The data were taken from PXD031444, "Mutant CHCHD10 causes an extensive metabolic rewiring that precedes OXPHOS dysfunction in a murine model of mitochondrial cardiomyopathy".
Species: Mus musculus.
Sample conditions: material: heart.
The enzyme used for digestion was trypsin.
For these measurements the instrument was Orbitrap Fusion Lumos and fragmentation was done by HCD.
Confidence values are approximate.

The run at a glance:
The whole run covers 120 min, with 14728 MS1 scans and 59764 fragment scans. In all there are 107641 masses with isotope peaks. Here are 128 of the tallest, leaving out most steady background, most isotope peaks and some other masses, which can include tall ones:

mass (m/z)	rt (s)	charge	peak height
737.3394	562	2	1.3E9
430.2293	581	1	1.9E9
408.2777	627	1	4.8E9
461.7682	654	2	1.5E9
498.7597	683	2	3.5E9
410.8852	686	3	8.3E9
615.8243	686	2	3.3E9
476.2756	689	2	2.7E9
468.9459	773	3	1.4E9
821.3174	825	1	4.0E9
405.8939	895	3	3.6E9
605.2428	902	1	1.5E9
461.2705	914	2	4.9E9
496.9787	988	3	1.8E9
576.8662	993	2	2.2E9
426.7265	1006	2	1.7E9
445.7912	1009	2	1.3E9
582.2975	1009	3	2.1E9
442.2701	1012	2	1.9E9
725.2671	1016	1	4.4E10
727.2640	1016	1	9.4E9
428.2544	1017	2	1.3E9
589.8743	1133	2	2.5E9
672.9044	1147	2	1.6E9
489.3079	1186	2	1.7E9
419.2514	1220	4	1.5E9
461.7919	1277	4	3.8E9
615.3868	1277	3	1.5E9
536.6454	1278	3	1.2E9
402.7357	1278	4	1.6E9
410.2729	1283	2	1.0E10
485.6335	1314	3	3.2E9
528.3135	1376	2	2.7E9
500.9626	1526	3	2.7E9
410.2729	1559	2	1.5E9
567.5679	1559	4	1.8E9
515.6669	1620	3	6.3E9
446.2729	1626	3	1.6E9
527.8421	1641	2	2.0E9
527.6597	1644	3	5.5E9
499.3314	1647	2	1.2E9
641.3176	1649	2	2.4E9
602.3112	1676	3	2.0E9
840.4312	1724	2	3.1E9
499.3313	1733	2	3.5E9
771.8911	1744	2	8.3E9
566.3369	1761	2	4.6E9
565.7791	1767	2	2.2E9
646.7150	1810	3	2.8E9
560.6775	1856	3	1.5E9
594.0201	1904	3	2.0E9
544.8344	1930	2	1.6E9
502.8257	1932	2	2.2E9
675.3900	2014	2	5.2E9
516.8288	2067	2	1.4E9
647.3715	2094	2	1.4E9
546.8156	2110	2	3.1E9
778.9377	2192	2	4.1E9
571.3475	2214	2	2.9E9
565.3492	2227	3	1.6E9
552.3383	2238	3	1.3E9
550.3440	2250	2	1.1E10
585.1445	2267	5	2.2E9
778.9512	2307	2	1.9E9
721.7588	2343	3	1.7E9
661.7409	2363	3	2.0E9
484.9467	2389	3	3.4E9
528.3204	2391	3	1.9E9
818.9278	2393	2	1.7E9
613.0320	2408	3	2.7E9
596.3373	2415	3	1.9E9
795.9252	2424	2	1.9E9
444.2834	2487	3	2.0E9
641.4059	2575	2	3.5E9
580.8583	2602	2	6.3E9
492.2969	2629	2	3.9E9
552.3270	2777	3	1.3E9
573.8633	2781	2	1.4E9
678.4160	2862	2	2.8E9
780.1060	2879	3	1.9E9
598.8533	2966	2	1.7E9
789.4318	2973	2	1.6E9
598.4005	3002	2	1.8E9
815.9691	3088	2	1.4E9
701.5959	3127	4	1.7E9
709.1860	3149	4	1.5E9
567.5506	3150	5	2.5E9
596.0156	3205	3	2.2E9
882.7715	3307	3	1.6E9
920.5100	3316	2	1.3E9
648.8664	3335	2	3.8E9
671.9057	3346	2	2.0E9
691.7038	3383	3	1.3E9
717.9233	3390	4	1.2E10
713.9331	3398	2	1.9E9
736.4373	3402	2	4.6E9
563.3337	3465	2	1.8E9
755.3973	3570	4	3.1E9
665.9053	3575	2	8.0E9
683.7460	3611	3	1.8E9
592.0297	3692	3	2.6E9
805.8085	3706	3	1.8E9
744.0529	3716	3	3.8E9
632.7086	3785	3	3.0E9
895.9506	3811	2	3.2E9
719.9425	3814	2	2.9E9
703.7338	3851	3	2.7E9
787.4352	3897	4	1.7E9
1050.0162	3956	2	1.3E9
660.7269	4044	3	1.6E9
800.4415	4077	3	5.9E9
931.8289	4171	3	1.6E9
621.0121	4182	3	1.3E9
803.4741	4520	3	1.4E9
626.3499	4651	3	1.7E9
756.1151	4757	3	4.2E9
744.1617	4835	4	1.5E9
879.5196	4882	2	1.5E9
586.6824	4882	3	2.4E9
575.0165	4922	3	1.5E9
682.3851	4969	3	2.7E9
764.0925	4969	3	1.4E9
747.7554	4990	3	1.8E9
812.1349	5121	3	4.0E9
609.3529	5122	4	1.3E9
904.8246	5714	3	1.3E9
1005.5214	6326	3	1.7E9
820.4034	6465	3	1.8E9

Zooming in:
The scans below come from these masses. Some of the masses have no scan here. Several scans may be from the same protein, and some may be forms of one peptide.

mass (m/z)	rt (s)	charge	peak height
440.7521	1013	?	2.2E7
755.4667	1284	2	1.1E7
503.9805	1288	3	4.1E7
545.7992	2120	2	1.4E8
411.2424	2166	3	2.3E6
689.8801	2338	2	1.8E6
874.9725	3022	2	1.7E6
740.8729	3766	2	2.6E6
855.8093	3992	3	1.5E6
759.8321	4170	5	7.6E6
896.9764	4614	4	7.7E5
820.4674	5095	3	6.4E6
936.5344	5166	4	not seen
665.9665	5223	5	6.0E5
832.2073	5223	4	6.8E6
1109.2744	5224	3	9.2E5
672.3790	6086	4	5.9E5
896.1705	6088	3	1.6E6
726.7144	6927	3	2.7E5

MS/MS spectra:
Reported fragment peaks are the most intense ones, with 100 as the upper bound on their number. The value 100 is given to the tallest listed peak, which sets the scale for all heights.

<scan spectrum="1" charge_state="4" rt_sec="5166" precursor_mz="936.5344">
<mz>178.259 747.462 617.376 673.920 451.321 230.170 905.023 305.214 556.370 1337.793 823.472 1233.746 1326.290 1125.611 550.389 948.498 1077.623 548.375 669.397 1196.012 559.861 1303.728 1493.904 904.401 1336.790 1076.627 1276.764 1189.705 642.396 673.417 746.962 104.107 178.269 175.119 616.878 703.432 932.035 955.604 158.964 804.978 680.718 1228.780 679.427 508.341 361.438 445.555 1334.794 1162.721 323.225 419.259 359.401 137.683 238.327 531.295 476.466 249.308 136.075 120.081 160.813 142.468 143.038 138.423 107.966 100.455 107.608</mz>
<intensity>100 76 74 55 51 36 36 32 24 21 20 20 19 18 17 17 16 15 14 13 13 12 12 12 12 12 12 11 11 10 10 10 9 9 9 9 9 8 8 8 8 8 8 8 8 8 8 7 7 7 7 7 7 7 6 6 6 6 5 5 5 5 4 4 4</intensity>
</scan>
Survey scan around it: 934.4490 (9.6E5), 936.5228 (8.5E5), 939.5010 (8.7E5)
Top candidate: [TMTpro]-NGPLK[TMTpro]DIPSDAFTGLDPLGDK[TMTpro]EVK[TMTpro], probability 90%
What each peak is: imm(F) 120.081; tag ion 305.214; b1+ 419.259; y1+ 451.321; y2+ 550.389; y4++ 556.370; b5++ 559.861; b6++ 617.376; y6++ 642.396; b4-NH3+ 669.397; b7++ 673.920; y3+ 679.427; y8++ 747.462; y9++ 804.978; b10++ 823.472; p-H2O++++ 932.035; b16++ 1125.611; b6+ 1233.746; y8+ 1493.904

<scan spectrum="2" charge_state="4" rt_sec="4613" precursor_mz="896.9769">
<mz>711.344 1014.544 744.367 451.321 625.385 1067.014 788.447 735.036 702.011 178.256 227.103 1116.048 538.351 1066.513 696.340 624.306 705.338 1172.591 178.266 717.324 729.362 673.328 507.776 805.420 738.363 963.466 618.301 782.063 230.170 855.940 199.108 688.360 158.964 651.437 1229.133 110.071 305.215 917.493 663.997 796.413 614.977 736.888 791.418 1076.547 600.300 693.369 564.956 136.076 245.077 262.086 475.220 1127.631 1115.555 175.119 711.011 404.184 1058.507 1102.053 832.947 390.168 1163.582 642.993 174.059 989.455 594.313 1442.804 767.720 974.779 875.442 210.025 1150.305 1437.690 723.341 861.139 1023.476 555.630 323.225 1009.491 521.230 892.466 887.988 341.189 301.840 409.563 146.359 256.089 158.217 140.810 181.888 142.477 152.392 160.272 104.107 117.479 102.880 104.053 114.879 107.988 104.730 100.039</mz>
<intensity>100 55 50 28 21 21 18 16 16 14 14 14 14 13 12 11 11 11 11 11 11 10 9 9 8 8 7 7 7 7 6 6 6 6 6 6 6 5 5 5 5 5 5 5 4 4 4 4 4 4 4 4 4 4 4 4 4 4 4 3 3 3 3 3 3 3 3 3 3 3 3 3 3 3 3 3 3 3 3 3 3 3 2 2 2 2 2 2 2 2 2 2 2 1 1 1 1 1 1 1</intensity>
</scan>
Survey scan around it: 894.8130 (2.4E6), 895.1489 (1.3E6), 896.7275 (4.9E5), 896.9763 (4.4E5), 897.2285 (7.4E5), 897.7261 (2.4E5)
Top candidate: [TMTpro]-NGPDTERLPTSHTC[Carbamidomethyl]FNVLLLPEYSSK[TMTpro] with an M+1 precursor, probability 99%
What each peak is: imm(H) 110.071; imm(Y) 136.076; int(PT) 199.108; int(PE) 227.103; int(TC[Carbamidomethyl]) 262.086; tag ion 305.215; int(PEY) 390.168; y1+ 451.321; y6++ 507.776; y2+ 538.351; b14+++ 624.306; y3+ 625.385; b15+++ 673.328; b4+ 688.360; b10++ 693.369; b16+++ 711.344; b11++ 736.888; b17+++ 744.367; b18+++ 782.063; y4+ 788.447; b12-H2O++ 796.413; b12++ 805.420; b13++ 855.940; p-NH3++++ 892.466; y5+ 917.493; b15++ 1009.491; y6+ 1014.544; b16++ 1066.513; b16++ iso1 1067.014; b17++ 1116.048; y7+ 1127.631; b18-H2O++ 1163.582; b18++ 1172.591; b19++ 1229.133

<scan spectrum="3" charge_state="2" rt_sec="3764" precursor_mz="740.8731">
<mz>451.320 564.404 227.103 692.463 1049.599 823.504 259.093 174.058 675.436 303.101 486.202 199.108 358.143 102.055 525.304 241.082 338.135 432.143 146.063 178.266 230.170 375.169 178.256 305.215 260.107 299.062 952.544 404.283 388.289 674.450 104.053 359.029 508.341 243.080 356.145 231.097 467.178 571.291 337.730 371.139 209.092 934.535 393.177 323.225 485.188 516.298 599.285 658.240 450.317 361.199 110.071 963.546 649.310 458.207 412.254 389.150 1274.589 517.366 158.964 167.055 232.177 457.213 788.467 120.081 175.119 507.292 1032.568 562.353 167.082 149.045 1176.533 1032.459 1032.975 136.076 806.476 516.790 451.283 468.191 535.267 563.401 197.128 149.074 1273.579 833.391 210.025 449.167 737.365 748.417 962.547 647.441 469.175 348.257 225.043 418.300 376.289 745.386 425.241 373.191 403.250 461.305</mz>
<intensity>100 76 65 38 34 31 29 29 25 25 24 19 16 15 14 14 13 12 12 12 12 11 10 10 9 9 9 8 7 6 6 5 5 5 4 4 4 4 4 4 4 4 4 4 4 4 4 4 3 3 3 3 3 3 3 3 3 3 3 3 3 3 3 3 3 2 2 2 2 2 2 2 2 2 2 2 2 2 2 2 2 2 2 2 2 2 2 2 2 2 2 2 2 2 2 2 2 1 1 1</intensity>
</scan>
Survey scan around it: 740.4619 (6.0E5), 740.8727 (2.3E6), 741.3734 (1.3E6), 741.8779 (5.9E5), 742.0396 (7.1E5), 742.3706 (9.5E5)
Top candidate: [Acetyl]-MEEPEMQLK[TMTpro], probability 99%
What each peak is: imm(E) 102.055; imm(M) 104.053; a1+ 146.063; b1+ 174.058; int(EP-CO) 199.108; int(EP-H2O) 209.092; int(EP) 227.103; int(EE-CO) 231.097; int(EE-H2O) 241.082; int(EE) 259.093; int(MQ) 260.107; b2+ 303.101; tag ion 305.215; int(EEP-H2O) 338.135; int(EEP) 356.145; int(PEM) 358.143; int(EMQ-H2O) 371.139; int(MQL) 373.191; int(EMQ) 389.150; y4++ 412.254; b3+ 432.143; y1+ 451.320; int(EEPE) 485.188; int(PEMQ) 486.202; y6-H2O++ 516.298; y6-NH3++ 516.790; y6++ 525.304; y2+ 564.404; int(PEMQL) 599.285; b5+ 658.240; y3-H2O+ 674.450; y3-NH3+ 675.436; y3+ 692.463; y4-NH3+ 806.476; y4+ 823.504; y5-H2O+ 934.535; y5+ 952.544; y6-NH3+ 1032.568; y6+ 1049.599

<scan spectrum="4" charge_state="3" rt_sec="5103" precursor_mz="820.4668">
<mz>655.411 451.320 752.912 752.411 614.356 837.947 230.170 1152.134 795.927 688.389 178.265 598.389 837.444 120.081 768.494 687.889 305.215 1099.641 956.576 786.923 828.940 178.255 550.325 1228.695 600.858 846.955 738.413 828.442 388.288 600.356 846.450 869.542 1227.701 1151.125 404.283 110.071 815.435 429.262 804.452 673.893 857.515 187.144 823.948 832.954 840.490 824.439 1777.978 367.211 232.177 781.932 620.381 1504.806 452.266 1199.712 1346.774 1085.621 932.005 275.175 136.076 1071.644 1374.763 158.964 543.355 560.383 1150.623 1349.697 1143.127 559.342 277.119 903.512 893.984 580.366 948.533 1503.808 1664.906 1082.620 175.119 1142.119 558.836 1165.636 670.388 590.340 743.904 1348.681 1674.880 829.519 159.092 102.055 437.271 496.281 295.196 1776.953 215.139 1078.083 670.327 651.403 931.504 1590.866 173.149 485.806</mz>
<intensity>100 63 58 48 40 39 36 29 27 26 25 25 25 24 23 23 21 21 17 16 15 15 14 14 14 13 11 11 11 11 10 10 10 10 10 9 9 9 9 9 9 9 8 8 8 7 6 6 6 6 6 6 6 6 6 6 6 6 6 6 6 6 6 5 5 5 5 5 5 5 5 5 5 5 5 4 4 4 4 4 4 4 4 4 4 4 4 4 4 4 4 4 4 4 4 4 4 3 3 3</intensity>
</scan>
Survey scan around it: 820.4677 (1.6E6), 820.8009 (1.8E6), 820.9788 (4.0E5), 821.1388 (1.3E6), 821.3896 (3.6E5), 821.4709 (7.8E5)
Top candidate: [TMTpro]-VRPAELEQFESTIGFK[TMTpro], probability 99%
What each peak is: imm(E) 102.055; imm(F) 120.081; int(TI-CO) 187.144; int(TI) 215.139; int(FE) 277.119; tag ion 305.215; b1+ 404.283; b5++ 429.262; y1+ 451.320; b6++ 485.806; b2-NH3+ 543.355; b7++ 550.325; b2+ 560.383; y2+ 598.389; b8++ 614.356; y3+ 655.411; b9++ 687.889; b9++ iso1 688.389; b10-NH3++ 743.904; b10++ 752.411; b10++ iso1 752.912; y4+ 768.494; b11-H2O++ 786.923; b11++ 795.927; a5+ 829.519; b12-H2O++ 837.444; b12-H2O++ iso1 837.947; b5-NH3+ 840.490; b12++ 846.450; b12++ iso1 846.955; b5+ 857.515; y5+ 869.542; b13-H2O++ 893.984; b14++ 931.504; b14++ iso1 932.005; y6+ 956.576; a7+ 1071.644; b7-NH3+ 1082.620; y7+ 1085.621; b7+ 1099.641; a8+ 1199.712; b8+ 1227.701; b8+ iso1 1228.695; a9+ 1346.774; b9+ 1374.763; b10+ 1503.808; b10+ iso1 1504.806; b12-NH3+ 1674.880

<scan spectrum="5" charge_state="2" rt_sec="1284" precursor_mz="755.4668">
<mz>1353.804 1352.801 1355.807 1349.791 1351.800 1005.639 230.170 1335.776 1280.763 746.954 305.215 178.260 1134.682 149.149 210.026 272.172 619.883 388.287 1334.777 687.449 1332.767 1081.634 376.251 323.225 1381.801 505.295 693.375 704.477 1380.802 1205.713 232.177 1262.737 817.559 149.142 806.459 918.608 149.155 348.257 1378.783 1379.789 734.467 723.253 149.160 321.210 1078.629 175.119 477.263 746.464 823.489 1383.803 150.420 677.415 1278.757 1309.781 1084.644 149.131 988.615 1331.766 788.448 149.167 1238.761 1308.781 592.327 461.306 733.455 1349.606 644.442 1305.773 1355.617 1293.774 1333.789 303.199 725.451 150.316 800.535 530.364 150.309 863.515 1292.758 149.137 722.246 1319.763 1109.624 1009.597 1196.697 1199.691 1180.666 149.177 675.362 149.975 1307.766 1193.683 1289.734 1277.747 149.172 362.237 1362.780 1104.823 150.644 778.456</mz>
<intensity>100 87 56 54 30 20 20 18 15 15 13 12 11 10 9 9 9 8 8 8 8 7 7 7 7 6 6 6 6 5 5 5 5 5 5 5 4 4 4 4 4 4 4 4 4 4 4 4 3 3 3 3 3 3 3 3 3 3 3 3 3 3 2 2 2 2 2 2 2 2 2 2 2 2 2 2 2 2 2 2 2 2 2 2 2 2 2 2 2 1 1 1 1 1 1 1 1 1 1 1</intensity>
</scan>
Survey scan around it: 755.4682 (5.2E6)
Top candidate: [TMTpro]-AESTIK[TMTpro]PR, probability 99%
What each peak is: y1+ 175.119; y2+ 272.172; tag ion 305.215; a1+ 348.257; b1+ 376.251; b2+ 505.295; b3+ 592.327; b6++ 619.883; b4-H2O+ 675.362; y3-NH3+ 687.449; b4+ 693.375; y3+ 704.477; p-H2O++ 746.464; p-NH3++ 746.954; b5-H2O+ 788.448; y4-NH3+ 800.535; b5+ 806.459; y4+ 817.559; y5+ 918.608; y6-NH3+ 988.615; y6+ 1005.639; y7+ 1134.682; b6+ 1238.761

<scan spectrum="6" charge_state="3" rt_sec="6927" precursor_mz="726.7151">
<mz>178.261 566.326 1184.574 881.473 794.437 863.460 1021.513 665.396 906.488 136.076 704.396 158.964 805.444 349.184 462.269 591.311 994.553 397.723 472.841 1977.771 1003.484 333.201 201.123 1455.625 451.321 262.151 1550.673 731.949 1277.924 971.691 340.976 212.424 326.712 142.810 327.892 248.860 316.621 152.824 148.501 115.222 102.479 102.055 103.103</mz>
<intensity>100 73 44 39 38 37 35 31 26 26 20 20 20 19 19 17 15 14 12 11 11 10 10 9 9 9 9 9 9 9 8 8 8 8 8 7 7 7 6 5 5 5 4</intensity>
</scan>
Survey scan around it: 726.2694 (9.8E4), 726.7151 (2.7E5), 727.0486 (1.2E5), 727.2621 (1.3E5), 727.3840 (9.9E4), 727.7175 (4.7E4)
Top candidate: [TMTpro]-NFVESLYDTTLELSSR, probability 99%
What each peak is: imm(E) 102.055; imm(Y) 136.076; int(SL) 201.123; y2+ 262.151; y3+ 349.184; y4+ 462.269; b2+ 566.326; y5+ 591.311; b3+ 665.396; y6+ 704.396; b4+ 794.437; y7+ 805.444; b5-H2O+ 863.460; b5+ 881.473; y8+ 906.488; b6+ 994.553; y9+ 1021.513; y10+ 1184.574

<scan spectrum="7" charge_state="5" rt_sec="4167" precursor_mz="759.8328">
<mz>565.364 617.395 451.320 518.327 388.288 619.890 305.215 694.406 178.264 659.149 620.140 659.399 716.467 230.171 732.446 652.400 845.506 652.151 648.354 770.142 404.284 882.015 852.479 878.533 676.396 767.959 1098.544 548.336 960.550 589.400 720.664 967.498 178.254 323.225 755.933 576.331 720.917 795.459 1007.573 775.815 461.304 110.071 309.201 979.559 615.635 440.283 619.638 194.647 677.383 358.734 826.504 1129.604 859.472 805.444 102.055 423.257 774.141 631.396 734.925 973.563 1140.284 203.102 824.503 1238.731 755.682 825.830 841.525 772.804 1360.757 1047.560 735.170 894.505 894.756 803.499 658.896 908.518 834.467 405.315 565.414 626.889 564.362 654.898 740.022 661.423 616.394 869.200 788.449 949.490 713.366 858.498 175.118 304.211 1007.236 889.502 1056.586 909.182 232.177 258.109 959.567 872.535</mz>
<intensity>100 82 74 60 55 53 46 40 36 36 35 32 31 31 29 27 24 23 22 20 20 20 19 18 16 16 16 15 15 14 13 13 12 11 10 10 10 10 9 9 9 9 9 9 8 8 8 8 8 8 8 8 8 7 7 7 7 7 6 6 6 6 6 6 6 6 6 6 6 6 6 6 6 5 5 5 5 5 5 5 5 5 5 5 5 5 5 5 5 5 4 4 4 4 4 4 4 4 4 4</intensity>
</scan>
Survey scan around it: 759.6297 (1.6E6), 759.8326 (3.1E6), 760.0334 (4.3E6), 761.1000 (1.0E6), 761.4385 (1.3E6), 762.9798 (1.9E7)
Top candidate: [TMTpro]-VNVVEQEK[TMTpro]IDK[TMTpro]LM[Oxidation]IEMDGTENK[TMTpro], probability 85%; else something else, probability 15%
What each peak is: imm(E) 102.055; int(EQ) 258.109; tag ion 305.215; b1+ 404.284; y1+ 451.320; b2+ 518.327; y2-NH3+ 548.336; y2+ 565.364; a3+ 589.400; b3+ 617.395; int(K[TMTpro]ID) 661.423; y3-H2O+ 676.396; y3-NH3+ 677.383; y3+ 694.406; b4+ 716.467; b11+++ 732.446; b8++ 767.959; b12+++ 770.142; y4+ 795.459; int(QEK[TMTpro]I) 803.499; b9++ 824.503; y5-H2O+ 834.467; b5+ 845.506; y5+ 852.479; b10++ 882.015; y6-H2O+ 949.490; y6+ 967.498; b6+ 973.563; y7+ 1098.544

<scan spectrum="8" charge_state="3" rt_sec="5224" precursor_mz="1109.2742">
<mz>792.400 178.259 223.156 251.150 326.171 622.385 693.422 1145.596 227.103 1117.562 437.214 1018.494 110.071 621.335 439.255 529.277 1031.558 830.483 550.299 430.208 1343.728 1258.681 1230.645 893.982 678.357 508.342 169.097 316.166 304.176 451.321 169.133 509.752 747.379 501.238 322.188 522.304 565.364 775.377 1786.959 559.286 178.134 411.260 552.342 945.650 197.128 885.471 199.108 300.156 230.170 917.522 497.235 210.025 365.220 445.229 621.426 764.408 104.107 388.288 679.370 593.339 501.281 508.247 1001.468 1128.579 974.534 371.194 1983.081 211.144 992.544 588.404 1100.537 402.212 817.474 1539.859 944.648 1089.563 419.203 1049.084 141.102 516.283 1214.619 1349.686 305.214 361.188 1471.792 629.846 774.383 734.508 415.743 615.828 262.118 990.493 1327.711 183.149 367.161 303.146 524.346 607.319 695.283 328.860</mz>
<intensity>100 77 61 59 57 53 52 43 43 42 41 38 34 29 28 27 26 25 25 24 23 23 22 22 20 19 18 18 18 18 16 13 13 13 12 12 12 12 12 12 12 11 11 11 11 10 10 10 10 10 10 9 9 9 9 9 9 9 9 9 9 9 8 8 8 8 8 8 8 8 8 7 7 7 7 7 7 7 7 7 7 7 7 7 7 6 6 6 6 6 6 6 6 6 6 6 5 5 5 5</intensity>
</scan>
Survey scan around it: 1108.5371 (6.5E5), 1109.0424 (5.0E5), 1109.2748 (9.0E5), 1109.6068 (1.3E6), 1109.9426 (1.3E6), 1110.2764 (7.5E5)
Top candidate: HIADLAGNPEVILPVPAFNVINGGSHAGNK[TMTpro], probability 99%
What each peak is: imm(H) 110.071; int(PA-CO) 141.102; int(PA) 169.097; int(PV-CO) 169.133; int(LP-CO) 183.149; int(PV) 197.128; int(PE-CO) 199.108; int(LP) 211.144; a2+ 223.156; int(PE) 227.103; b2+ 251.150; int(FN) 262.118; int(IAD) 300.156; b3-H2O+ 304.176; tag ion 305.214; int(PAF) 316.166; b3+ 322.188; int(PEV) 326.171; int(FNV) 361.188; int(PVPA) 365.220; int(ADLA) 371.194; y5++ 415.743; b4-H2O+ 419.203; int(PAFN) 430.208; b4+ 437.214; int(PEVI) 439.255; b9++ 445.229; y1+ 451.321; b10-NH3++ 501.238; b10++ 509.752; y8++ 516.283; a5+ 522.304; int(PAFNV) 529.277; b5+ 550.299; int(PEVIL) 552.342; b11++ 559.286; y2+ 565.364; a6+ 593.339; b12-NH3++ 607.319; b12++ 615.828; b6+ 621.335; y3+ 622.385; y10++ 629.846; b7+ 678.357; y11++ 679.370; y4+ 693.422; a8+ 764.408; b8-H2O+ 774.383; b8-NH3+ 775.377; b8+ 792.400; y5+ 830.483; y15-NH3++ 885.471; y15++ 893.982; y6+ 917.522; y7+ 974.534; b10-NH3+ 1001.468; b10+ 1018.494; y8+ 1031.558; a11+ 1089.563; b11-NH3+ 1100.537; b11+ 1117.562; y9-NH3+ 1128.579; y9+ 1145.596; b12+ 1230.645; y10+ 1258.681; b13+ 1343.728; y12+ 1471.792; b15+ 1539.859; y15+ 1786.959; y17+ 1983.081

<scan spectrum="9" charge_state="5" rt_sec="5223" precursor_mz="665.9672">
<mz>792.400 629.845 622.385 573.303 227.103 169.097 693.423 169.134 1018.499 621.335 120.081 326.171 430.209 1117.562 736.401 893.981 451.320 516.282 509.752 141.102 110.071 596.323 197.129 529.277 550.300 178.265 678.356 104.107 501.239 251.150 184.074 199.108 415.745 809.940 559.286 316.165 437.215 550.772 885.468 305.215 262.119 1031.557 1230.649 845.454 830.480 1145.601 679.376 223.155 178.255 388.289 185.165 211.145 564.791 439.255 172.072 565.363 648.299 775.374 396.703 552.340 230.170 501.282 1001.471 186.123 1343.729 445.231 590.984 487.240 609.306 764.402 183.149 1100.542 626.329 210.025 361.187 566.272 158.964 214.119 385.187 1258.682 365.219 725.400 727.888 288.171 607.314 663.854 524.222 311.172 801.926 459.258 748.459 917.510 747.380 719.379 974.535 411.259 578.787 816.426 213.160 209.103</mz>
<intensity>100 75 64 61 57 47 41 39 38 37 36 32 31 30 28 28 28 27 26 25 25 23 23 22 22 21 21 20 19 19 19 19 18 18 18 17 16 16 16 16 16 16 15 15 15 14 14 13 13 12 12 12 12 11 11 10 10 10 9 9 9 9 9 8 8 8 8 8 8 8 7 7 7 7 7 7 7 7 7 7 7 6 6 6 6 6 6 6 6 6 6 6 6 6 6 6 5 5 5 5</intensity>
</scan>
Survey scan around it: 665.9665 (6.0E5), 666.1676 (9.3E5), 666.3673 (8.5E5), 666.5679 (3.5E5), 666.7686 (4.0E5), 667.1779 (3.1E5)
Same neutral mass as scan 8, in a different charge state and at about the same time. The peaks in common include that scan's y7+, y8+, y8++, y9+, y10+, y10++, y11++ and y15++.
Top candidate: HIADLAGNPEVILPVPAFNVINGGSHAGNK[TMTpro], probability 99%
What each peak is: imm(H) 110.071; imm(F) 120.081; int(PA-CO) 141.102; int(PA) 169.097; int(PV-CO) 169.134; int(GN) 172.072; int(LP-CO) 183.149; int(VI-CO) 185.165; int(NV-CO) 186.123; int(PV) 197.129; int(PE-CO) 199.108; int(HA) 209.103; int(LP) 211.145; int(VI) 213.160; int(NV) 214.119; a2+ 223.155; int(PE) 227.103; b2+ 251.150; int(FN) 262.119; tag ion 305.215; b6++ 311.172; int(PAF) 316.165; int(PEV) 326.171; int(FNV) 361.187; int(PVPA) 365.219; b8++ 396.703; y5++ 415.745; int(PAFN) 430.209; b4+ 437.215; int(PEVI) 439.255; b9++ 445.231; y1+ 451.320; y6++ 459.258; b10-NH3++ 501.239; b10++ 509.752; y8++ 516.282; int(PAFNV) 529.277; b5+ 550.300; b11-NH3++ 550.772; int(PEVIL) 552.340; b11++ 559.286; y9-NH3++ 564.791; y2+ 565.363; y9++ 573.303; y15+++ 596.323; b12-NH3++ 607.314; b6+ 621.335; y3+ 622.385; int(PVPAFN) 626.329; y10++ 629.845; b13-NH3++ 663.854; b7+ 678.356; y11++ 679.376; y4+ 693.423; y12-NH3++ 727.888; y12++ 736.401; a8+ 764.402; b8-NH3+ 775.374; b8+ 792.400; y13++ 809.940; y5+ 830.480; y14++ 845.454; y15-NH3++ 885.468; y15++ 893.981; y6+ 917.510; y7+ 974.535; b10-NH3+ 1001.471; b10+ 1018.499; y8+ 1031.557; b11-NH3+ 1100.542; b11+ 1117.562; y9+ 1145.601; b12+ 1230.649; y10+ 1258.682; b13+ 1343.729

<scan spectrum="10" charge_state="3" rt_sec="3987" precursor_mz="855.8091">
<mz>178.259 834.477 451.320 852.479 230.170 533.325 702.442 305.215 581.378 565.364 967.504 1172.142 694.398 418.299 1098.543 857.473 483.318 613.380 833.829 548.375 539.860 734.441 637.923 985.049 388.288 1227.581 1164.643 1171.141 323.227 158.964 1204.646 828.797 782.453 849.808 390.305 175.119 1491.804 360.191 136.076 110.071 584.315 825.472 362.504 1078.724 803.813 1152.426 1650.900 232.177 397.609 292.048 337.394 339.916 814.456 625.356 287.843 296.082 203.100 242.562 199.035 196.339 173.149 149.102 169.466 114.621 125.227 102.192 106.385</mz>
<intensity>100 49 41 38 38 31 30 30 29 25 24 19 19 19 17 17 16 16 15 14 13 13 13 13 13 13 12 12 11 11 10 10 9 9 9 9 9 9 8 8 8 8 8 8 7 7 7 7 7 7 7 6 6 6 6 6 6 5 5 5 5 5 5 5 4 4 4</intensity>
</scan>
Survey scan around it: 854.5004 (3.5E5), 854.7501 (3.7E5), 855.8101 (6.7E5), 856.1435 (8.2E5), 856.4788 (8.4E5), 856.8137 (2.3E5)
Relative to scan 7, this peptide measures about 1229.72 Da lighter. Shared peaks include scan 7's y1+, y2+, y3+, y5+, y6+ and y7+.
Top candidate: [TMTpro]-IDK[TMTpro]LM[Oxidation]IEMDGTENK[TMTpro], probability 99%
What each peak is: tag ion 305.215; a1+ 390.305; b1+ 418.299; y1+ 451.320; b3++ 483.318; b2+ 533.325; b4++ 539.860; y2+ 565.364; b5++ 613.380; y3+ 694.398; b7++ 734.441; p-CH4SO+++ 834.477; p-H2O+++ 849.808; y5+ 852.479; b9++ 857.473; y6+ 967.504; b4+ 1078.724; y7+ 1098.543; y8+ 1227.581

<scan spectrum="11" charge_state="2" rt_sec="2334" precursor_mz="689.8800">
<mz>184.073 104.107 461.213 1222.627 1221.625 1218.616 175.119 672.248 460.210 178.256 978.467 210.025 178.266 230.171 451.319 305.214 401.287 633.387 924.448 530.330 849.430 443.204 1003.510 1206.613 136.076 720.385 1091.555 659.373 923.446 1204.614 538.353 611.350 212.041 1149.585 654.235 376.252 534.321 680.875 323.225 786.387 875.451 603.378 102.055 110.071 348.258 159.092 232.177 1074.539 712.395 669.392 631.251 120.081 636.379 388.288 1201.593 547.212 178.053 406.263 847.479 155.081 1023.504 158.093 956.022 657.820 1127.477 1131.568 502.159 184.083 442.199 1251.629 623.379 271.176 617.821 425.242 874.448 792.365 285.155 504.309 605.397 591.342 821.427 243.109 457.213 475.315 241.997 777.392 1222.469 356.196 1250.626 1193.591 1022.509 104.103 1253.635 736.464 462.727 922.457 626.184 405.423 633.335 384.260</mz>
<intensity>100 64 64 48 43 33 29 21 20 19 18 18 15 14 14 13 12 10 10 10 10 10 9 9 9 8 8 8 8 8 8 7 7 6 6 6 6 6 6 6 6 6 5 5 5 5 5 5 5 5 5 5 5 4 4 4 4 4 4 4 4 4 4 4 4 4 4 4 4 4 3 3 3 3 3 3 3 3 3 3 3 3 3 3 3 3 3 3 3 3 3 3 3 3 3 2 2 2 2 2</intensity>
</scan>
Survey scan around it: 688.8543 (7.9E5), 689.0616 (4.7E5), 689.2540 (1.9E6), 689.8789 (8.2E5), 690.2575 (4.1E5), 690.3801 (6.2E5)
Top candidate: [TMTpro]-AGASEEELLR, probability 99%
What each peak is: imm(E) 102.055; y1-NH3+ 158.093; y1+ 175.119; y2-NH3+ 271.176; tag ion 305.214; a1+ 348.258; b1+ 376.252; y3-NH3+ 384.260; y3+ 401.287; b3+ 504.309; y4+ 530.330; b4+ 591.342; y5+ 659.373; p-H2O++ 680.875; b5+ 720.385; a6+ 821.427; b6+ 849.430; y7+ 875.451; b7+ 978.467; y9+ 1003.510; b8+ 1091.555

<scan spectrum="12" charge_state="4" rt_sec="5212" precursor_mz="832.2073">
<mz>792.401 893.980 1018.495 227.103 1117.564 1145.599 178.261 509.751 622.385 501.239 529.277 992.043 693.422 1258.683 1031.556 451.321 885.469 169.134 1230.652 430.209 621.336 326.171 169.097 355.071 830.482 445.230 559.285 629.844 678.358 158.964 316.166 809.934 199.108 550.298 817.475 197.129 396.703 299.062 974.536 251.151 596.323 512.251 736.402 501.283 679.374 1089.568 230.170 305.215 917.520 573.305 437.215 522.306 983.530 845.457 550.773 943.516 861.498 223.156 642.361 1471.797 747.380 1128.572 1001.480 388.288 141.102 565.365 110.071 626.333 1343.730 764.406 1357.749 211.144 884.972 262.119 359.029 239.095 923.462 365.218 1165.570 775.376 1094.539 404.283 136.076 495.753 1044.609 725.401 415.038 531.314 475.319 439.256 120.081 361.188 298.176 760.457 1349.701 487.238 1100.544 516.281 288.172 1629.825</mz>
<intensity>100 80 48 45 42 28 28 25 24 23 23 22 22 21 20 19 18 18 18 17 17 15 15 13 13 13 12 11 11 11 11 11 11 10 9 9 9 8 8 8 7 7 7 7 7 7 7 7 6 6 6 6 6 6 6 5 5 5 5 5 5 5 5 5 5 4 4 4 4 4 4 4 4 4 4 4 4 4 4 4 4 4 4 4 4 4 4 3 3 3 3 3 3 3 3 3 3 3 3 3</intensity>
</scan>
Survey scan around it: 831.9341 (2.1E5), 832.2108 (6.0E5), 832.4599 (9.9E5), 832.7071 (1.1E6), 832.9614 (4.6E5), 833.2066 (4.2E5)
Same neutral mass as scan 9, in a different charge state and at about the same time. Recurring here: that scan's y10+, y10++, y11++, y12++, y13++, y14++, y15++ and y15+++.
Top candidate: HIADLAGNPEVILPVPAFNVINGGSHAGNK[TMTpro], probability 99%
What each peak is: imm(H) 110.071; imm(F) 120.081; int(PA-CO) 141.102; int(PA) 169.097; int(PV-CO) 169.134; int(PV) 197.129; int(PE-CO) 199.108; int(LP) 211.144; a2+ 223.156; int(PE) 227.103; b2+ 251.151; int(FN) 262.119; tag ion 305.215; int(PAF) 316.166; int(PEV) 326.171; int(FNV) 361.188; int(PVPA) 365.218; b8++ 396.703; int(PAFN) 430.209; b4+ 437.215; int(PEVI) 439.256; b9++ 445.230; y1+ 451.321; b10-NH3++ 501.239; b10++ 509.751; y8++ 516.281; a5+ 522.306; int(PAFNV) 529.277; b5+ 550.298; b11-NH3++ 550.773; b11++ 559.285; y2+ 565.365; y9++ 573.305; y15+++ 596.323; b6+ 621.336; y3+ 622.385; int(PVPAFN) 626.333; y10++ 629.844; int(PAFNVI) 642.361; b7+ 678.358; y11++ 679.374; y4+ 693.422; y12++ 736.402; a8+ 764.406; b8-NH3+ 775.376; b8+ 792.401; y13++ 809.934; y5+ 830.482; y14++ 845.457; y15-H2O++ 884.972; y15-NH3++ 885.469; y15++ 893.980; y6+ 917.520; y16++ 943.516; y7+ 974.536; y17-NH3++ 983.530; y17++ 992.043; b10+ 1018.495; y8+ 1031.556; a11+ 1089.568; b11-NH3+ 1100.544; b11+ 1117.564; y9-NH3+ 1128.572; y9+ 1145.599; b12+ 1230.652; y10+ 1258.683; b13+ 1343.730; y11+ 1357.749; y12+ 1471.797

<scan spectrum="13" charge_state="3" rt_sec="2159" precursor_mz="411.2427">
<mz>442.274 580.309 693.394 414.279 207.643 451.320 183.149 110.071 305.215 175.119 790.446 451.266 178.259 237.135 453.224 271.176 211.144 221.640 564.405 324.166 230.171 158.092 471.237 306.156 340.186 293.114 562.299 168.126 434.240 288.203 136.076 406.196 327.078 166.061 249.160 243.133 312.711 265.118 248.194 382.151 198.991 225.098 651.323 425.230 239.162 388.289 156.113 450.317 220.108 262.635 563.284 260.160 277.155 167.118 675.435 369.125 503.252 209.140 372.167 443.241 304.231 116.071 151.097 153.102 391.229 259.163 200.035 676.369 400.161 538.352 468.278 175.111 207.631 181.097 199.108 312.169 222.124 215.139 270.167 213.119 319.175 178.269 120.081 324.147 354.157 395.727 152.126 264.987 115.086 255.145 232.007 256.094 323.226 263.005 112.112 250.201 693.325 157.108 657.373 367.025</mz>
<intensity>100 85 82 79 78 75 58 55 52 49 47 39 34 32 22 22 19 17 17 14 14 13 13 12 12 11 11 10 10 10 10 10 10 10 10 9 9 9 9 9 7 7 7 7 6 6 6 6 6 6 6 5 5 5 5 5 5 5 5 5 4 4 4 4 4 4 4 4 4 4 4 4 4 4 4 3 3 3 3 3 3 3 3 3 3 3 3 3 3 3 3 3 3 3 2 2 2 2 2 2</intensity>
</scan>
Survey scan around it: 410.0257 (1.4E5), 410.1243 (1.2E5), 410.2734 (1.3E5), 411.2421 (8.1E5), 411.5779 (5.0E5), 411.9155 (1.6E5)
Top candidate: [TMTpro]-HPLEYLR, probability 99%
What each peak is: imm(H) 110.071; imm(Y) 136.076; y1-H2O+ 157.108; y1-NH3+ 158.092; y1+ 175.119; int(PL-CO) 183.149; int(PL) 211.144; int(LE-CO) 215.139; b1++ 221.640; int(LE) 243.133; int(YL-CO) 249.160; int(EY-CO) 265.118; b2++ 270.167; y2-NH3+ 271.176; int(YL) 277.155; y2+ 288.203; int(EY) 293.114; tag ion 305.215; int(PLE) 340.186; b4++ 391.229; y6++ 395.727; int(LEY) 406.196; a1+ 414.279; y3-NH3+ 434.240; b1+ 442.274; y3+ 451.266; int(PLEY) 503.252; y4-H2O+ 562.299; y4-NH3+ 563.284; y4+ 580.309; y5-NH3+ 676.369; y5+ 693.394; y6+ 790.446

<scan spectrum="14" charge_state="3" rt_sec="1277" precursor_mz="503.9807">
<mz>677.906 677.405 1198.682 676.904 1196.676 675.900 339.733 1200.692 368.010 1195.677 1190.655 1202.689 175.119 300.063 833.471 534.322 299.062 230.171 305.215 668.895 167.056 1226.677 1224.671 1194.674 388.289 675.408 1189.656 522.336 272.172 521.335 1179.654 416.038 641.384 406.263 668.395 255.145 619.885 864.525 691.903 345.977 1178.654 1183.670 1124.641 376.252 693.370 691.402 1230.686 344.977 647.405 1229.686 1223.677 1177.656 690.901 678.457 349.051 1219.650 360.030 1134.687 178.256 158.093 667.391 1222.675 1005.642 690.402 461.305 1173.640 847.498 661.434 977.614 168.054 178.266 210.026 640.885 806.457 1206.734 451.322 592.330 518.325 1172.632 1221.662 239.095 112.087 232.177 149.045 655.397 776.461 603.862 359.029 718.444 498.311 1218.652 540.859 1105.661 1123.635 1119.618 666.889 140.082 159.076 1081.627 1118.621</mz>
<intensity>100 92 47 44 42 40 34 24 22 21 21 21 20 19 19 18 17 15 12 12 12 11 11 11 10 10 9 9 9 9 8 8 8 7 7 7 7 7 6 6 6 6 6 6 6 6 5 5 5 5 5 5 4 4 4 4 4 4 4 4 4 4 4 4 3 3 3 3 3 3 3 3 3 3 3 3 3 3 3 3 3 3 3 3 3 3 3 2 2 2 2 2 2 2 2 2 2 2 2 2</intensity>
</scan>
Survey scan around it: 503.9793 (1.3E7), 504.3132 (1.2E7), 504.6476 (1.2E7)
The same neutral mass as scan 5, at another charge and at about the same time. Recurring here: scan 5's b3+, b4+, b5+, b6++, y1+, y2+, y6+ and y7+.
Top candidate: [TMTpro]-AESTIK[TMTpro]PR, probability 90%
What each peak is: imm(R-NH3) 112.087; y1-NH3+ 158.093; y1+ 175.119; y2-NH3+ 255.145; y2+ 272.172; tag ion 305.215; b1+ 376.252; p-NH3+++ 498.311; b3+ 592.330; b6++ 619.885; b4+ 693.370; b5+ 806.457; y6+ 1005.642; y7+ 1134.687
Probable co-eluting peptide: [TMTpro]-TQIADAK[TMTpro]R, charge 3, m/z 504.31; its peaks: b2+ 534.322; b3+ 647.405; y3+ 678.457; b4+ 718.444; b5+ 833.471; y5+ 864.525; y6+ 977.614; y7+ 1105.661

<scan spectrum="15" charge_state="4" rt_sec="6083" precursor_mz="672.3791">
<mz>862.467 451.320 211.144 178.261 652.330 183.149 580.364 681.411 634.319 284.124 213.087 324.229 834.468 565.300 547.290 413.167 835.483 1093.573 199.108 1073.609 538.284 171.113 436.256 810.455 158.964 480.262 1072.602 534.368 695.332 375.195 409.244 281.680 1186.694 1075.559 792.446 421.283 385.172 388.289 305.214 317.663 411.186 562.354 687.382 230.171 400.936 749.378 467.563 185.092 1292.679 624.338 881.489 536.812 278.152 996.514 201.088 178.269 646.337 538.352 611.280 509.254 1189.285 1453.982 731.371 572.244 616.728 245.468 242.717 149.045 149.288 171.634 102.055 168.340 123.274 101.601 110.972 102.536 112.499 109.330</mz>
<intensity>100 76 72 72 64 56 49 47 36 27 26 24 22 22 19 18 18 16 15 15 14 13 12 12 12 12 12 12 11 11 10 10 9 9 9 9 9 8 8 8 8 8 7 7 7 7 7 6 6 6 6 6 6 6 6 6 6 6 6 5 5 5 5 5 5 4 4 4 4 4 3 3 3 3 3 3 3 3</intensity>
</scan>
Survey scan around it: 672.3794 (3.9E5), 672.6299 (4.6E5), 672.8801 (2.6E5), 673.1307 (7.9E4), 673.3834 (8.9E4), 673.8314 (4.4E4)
Top candidate: [TMTpro]-MESPIPILPLPTPDAETEK[TMTpro], probability 99%
What each peak is: imm(E) 102.055; int(PT-CO) 171.113; int(PI-CO) 183.149; int(SP) 185.092; int(PT) 199.108; int(AE) 201.088; int(PI) 211.144; int(PD) 213.087; y2-H2O++ 281.680; int(PDA) 284.124; tag ion 305.214; int(IPI) 324.229; int(TPDA) 385.172; int(PLPT) 409.244; int(PTPD) 411.186; int(PDAE) 413.167; int(PIPI) 421.283; b1+ 436.256; y1+ 451.320; int(PIPIL) 534.368; y7-H2O++ 538.284; y7++ 547.290; y2-H2O+ 562.354; b2+ 565.300; y2+ 580.364; a3+ 624.338; b3-H2O+ 634.319; y9++ 646.337; b3+ 652.330; y3+ 681.411; b4-H2O+ 731.371; b4+ 749.378; y4-H2O+ 792.446; y4+ 810.455; a5+ 834.468; b5+ 862.467; y5+ 881.489; y6+ 996.514; b7+ 1072.602; b7+ iso1 1073.609; y7-H2O+ 1075.559; y7+ 1093.573

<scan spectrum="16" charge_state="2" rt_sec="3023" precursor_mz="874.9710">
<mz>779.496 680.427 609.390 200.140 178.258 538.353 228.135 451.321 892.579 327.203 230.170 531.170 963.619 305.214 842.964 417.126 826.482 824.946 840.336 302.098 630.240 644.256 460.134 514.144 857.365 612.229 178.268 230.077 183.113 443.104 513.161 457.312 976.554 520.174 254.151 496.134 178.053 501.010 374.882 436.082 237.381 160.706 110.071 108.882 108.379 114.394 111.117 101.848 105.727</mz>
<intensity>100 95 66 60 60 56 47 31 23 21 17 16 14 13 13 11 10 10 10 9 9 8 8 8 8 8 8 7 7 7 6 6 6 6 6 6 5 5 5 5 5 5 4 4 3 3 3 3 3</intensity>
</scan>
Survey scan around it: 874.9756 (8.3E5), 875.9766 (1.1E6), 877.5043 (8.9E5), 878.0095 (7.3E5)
Top candidate: NLVNDDDAIVAASK[TMTpro], probability 99%
What each peak is: a2+ 200.140; b2+ 228.135; int(ND) 230.077; int(DDA) 302.098; tag ion 305.214; b3+ 327.203; int(DDDA) 417.126; y1+ 451.321; int(NDDD) 460.134; y2+ 538.353; y3+ 609.390; y4+ 680.427; y5+ 779.496; b8-NH3+ 840.336; b8+ 857.365; y6+ 892.579; y7+ 963.619

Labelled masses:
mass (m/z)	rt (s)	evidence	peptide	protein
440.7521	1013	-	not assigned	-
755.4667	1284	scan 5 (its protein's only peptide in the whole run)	[TMTpro]-AESTIK[TMTpro]PR	Chchd6 (rests on one peptide)
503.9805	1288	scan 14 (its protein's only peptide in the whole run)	[TMTpro]-AESTIK[TMTpro]PR	Chchd6 (rests on one peptide)
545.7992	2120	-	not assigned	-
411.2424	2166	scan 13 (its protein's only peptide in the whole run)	[TMTpro]-HPLEYLR	Nars2 (rests on one peptide)
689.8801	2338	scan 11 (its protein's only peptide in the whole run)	[TMTpro]-AGASEEELLR	Mocs1 (rests on one peptide)
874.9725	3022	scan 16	NLVNDDDAIVAASK[TMTpro]	Ube3a
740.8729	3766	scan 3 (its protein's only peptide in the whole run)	[Acetyl]-MEEPEMQLK[TMTpro]	Borcs8 (rests on one peptide)
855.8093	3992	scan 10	[TMTpro]-IDK[TMTpro]LM[Oxidation]IEMDGTENK[TMTpro]	Eno1
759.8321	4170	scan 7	[TMTpro]-VNVVEQEK[TMTpro]IDK[TMTpro]LM[Oxidation]IEMDGTENK[TMTpro]	Eno1
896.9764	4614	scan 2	[TMTpro]-NGPDTERLPTSHTC[Carbamidomethyl]FNVLLLPEYSSK[TMTpro] with an M+1 precursor	Ube3a
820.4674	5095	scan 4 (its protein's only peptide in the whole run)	[TMTpro]-VRPAELEQFESTIGFK[TMTpro]	Epb41l2 (rests on one peptide)
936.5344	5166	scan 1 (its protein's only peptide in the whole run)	[TMTpro]-NGPLK[TMTpro]DIPSDAFTGLDPLGDK[TMTpro]EVK[TMTpro]	Dab2 (rests on one peptide)
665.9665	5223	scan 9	HIADLAGNPEVILPVPAFNVINGGSHAGNK[TMTpro]	Eno1
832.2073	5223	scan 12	HIADLAGNPEVILPVPAFNVINGGSHAGNK[TMTpro]	Eno1
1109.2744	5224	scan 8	HIADLAGNPEVILPVPAFNVINGGSHAGNK[TMTpro]	Eno1
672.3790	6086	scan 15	[TMTpro]-MESPIPILPLPTPDAETEK[TMTpro]	Septin5
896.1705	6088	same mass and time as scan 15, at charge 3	[TMTpro]-MESPIPILPLPTPDAETEK[TMTpro]	Septin5
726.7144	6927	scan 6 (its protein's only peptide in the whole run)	[TMTpro]-NFVESLYDTTLELSSR	Fry (rests on one peptide)

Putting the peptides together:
- Scans 2 and 16: 2 peptides of Ubiquitin-protein ligase E3A (Ube3a, O08759). These scans cover residues 355-368 and 825-850 of its 870 residues.
- Scans 7, 8, 9, 10 and 12: 3 peptides of Alpha-enolase (Eno1, P17182). These scans cover residues 82-103 and 133-162 of its 434 residues.